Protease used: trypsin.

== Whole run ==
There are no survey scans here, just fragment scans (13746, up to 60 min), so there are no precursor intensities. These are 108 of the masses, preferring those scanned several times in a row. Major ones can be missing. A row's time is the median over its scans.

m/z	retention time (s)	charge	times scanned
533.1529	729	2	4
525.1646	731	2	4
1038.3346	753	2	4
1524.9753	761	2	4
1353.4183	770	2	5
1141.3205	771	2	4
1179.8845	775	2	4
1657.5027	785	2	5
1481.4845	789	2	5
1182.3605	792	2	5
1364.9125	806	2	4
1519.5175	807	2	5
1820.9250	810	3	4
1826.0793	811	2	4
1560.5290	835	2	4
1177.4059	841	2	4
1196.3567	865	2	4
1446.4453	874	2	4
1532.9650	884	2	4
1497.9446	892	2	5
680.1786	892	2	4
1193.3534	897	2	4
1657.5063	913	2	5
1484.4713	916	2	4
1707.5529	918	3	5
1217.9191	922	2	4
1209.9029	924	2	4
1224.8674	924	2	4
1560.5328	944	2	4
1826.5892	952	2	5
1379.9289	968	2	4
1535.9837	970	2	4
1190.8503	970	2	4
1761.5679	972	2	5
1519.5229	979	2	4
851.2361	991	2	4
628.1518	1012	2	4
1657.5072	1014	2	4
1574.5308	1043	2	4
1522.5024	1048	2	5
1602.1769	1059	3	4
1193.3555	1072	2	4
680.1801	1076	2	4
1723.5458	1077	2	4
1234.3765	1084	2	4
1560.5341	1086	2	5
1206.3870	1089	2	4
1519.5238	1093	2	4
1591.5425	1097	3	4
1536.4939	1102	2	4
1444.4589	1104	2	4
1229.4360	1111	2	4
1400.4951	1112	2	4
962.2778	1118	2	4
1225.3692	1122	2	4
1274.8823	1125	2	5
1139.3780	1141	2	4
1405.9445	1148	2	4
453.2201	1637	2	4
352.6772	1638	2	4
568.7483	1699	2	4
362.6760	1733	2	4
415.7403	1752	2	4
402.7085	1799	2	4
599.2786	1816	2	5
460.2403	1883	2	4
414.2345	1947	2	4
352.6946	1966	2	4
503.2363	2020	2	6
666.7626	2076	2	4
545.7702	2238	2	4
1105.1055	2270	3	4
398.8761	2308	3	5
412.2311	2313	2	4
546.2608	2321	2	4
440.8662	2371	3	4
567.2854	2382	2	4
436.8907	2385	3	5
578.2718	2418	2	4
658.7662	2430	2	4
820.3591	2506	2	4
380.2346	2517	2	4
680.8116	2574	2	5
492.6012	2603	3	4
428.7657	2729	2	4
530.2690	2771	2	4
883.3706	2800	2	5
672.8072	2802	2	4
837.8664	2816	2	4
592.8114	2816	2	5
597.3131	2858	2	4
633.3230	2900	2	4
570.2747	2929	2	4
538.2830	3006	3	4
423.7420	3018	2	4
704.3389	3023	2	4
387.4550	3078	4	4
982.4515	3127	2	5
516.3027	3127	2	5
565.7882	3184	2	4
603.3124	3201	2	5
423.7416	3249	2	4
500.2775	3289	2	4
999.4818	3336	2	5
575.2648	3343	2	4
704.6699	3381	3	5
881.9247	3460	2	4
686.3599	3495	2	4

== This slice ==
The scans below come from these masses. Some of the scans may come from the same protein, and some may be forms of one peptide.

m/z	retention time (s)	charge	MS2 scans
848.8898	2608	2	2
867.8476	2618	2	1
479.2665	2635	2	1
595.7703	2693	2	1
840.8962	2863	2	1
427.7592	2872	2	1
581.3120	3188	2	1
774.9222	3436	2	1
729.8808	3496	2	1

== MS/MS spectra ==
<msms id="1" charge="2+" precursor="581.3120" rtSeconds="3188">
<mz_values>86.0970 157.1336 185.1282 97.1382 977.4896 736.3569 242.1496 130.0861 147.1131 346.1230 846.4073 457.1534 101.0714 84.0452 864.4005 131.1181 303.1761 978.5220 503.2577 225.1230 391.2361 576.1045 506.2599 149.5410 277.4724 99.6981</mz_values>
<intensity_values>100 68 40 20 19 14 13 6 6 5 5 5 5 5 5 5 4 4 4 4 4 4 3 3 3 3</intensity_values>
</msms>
Identified fragments:
* 147.11 = y1
* 391.24 = y3
* 506.26 = y4
* 736.36 = y6
* 864.40 = y7
* 977.49 = y8
* 185.13 = b2
* 130.09 = y1-NH3
* 846.41 = y7-H2O
* 157.13 = a2
* 242.15 = int(LQ)
* 346.12 = int(TED)
* 84.05 = immonium E-H2O
* 86.10 = immonium L/I
* 101.07 = immonium Q
Leading candidate: AILQTEDMLK (prob. 0.99)

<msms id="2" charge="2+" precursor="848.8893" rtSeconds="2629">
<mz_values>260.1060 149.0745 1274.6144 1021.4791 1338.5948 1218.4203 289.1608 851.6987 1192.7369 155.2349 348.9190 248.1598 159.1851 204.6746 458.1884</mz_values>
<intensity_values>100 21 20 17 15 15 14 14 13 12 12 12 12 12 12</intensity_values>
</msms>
Identified fragments:
* 1021.48 = y9
* 1338.59 = y12
* 260.11 = b2
Leading candidate: MQVSETC(cam)TGPM(ox)LQAK (prob. 0.60)

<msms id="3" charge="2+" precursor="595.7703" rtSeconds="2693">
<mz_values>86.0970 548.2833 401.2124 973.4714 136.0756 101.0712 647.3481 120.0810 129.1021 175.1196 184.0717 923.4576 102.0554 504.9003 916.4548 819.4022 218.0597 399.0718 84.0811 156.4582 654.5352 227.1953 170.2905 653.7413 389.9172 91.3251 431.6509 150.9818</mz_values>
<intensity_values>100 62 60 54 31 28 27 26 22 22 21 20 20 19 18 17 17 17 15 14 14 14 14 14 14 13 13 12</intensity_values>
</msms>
Identified fragments:
* 175.12 = y1
* 401.21 = y3
* 548.28 = y4
* 647.35 = y5
* 819.40 = y7
* 916.45 = y8
* 973.47 = y9
* 218.06 = b2
* 102.06 = immonium E
* 120.08 = immonium F
Leading candidate: GC(cam)GPGDVFPER (prob. 0.99)

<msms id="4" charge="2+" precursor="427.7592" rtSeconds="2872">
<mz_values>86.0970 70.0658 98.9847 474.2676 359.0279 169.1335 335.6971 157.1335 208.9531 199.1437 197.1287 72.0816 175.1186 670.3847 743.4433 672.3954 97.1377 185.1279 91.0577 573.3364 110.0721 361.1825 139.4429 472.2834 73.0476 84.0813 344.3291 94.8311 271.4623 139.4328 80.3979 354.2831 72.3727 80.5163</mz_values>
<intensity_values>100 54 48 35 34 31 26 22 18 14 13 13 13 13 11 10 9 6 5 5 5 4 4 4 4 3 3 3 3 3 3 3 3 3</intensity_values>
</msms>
Identified fragments:
* 175.12 = y1
* 361.18 = y3
* 474.27 = y4
* 573.34 = y5
* 670.38 = y6
* 335.70 = y6²⁺
* 185.13 = b2
* 157.13 = a2
* 169.13 = int(PV-CO)
* 197.13 = int(PV)
* 70.07 = immonium P
* 72.08 = immonium V
* 86.10 = immonium L/I
Leading candidate: ALPVLADR (prob. 0.99)

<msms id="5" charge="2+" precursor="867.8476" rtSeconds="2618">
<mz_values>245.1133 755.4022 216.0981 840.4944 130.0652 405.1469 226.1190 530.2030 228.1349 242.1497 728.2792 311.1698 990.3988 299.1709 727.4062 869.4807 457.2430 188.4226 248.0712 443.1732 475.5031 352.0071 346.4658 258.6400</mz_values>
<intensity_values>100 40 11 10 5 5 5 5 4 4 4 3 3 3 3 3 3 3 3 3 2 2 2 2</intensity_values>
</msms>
Identified fragments:
* 245.11 = y2
* 405.15 = y3
* 990.40 = y9
* 216.10 = b2
* 728.28 = b7-NH3
* 226.12 = int(PQ)
* 248.07 = int(SC(cam))
* 443.17 = int(C(cam)GPQ)
Leading candidate: SQSC(cam)GPQPSWGASC(cam)PE (prob. 0.80)

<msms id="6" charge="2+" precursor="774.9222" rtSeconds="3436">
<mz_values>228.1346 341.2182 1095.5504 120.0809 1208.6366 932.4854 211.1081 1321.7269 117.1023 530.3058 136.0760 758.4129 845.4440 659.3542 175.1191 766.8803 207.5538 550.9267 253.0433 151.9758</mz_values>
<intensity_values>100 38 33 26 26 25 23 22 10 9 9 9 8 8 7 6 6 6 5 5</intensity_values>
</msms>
Identified fragments:
* 175.12 = y1
* 530.31 = y4
* 659.35 = y5
* 758.41 = y6
* 845.44 = y7
* 932.49 = y8
* 1095.55 = y9
* 1208.64 = y10
* 1321.73 = y11
* 228.13 = b2
* 341.22 = b3
* 211.11 = b2-NH3
* 136.08 = immonium Y
Leading candidate: VQLLYSSVENIQR (prob. 0.99)

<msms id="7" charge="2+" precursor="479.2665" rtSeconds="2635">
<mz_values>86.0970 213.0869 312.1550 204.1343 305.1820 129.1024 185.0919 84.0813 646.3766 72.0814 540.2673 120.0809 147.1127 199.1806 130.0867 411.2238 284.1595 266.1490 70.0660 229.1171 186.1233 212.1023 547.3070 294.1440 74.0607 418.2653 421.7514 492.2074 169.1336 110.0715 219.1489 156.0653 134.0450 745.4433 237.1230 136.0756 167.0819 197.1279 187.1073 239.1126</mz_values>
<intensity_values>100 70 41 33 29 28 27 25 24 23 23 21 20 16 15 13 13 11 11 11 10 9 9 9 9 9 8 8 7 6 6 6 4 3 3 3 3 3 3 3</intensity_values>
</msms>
Identified fragments:
* 305.18 = y3
* 418.27 = y4
* 547.31 = y5
* 646.38 = y6
* 197.13 = b2
* 312.16 = b3
* 411.22 = b4
* 540.27 = b5
* 294.14 = b3-H2O
* 169.13 = a2
* 284.16 = a3
* 185.09 = int(PD-CO)
* 213.09 = int(PD)
* 229.12 = int(VE)
* 70.07 = immonium P
* 72.08 = immonium V
* 84.08 = immonium K-NH3
* 86.10 = immonium L/I
Leading candidate: VPDVELKSA (prob. 0.98)

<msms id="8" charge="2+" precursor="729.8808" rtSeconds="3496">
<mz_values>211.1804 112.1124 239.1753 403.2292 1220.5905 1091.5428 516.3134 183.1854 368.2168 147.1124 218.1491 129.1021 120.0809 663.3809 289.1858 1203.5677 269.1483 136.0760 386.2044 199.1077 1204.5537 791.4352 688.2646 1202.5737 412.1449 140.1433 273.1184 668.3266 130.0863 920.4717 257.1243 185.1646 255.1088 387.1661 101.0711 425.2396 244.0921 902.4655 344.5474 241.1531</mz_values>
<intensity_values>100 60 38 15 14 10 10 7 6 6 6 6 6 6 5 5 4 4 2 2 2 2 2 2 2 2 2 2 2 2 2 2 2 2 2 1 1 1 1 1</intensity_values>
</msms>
Identified fragments:
* 147.11 = y1
* 218.15 = y2
* 289.19 = y3
* 403.23 = y4
* 516.31 = y5
* 663.38 = y6
* 791.44 = y7
* 920.47 = y8
* 1091.54 = y10
* 1220.59 = y11
* 239.18 = b2
* 368.22 = b3
* 425.24 = b4
* 668.33 = b6
* 129.10 = y1-H2O
* 130.09 = y1-NH3
* 386.20 = y4-NH3
* 902.47 = y8-H2O
* 1202.57 = y11-H2O
* 1203.57 = y11-NH3
* 211.18 = a2
* 244.09 = int(NE)
* 257.12 = int(NAA)
* 101.07 = immonium Q
* 120.08 = immonium F
Leading candidate: (+26)-VLEGNEQFINAAK (prob. 0.75)
From: Trypsin (P00761, Sus scrofa), a common contaminant, if the peptide is right

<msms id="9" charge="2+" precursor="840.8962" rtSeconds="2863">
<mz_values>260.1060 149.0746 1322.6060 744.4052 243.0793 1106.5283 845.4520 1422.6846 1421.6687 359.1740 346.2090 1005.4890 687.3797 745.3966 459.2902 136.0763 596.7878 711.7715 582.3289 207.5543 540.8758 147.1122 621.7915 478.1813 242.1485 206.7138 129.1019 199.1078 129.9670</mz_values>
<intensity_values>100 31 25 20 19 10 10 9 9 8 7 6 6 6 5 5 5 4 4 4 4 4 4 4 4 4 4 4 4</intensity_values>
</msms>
Identified fragments:
* 147.11 = y1
* 346.21 = y3
* 459.29 = y4
* 687.38 = y6
* 744.41 = y7
* 845.45 = y8
* 1005.49 = y9
* 1106.53 = y10
* 1322.61 = y12
* 1421.67 = y13
* 260.11 = b2
* 359.17 = b3
* 129.10 = y1-H2O
* 243.08 = b2-NH3
* 242.15 = int(LQ)
Leading candidate: MQVSETC(cam)TGPMLQAK (prob. 0.99)

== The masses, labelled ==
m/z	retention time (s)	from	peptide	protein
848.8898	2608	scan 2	MQVSETC(cam)TGPM(ox)LQAK (uncertain)	-
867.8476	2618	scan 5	SQSC(cam)GPQPSWGASC(cam)PE (uncertain)	-
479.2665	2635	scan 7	VPDVELKSA	-
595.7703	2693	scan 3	GC(cam)GPGDVFPER	-
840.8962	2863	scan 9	MQVSETC(cam)TGPMLQAK	-
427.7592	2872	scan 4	ALPVLADR	-
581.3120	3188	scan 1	AILQTEDMLK	-
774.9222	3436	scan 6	VQLLYSSVENIQR	-
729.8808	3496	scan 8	(+26)-VLEGNEQFINAAK (uncertain)	Trypsin (P00761) of Sus scrofa, a contaminant, if the peptide is right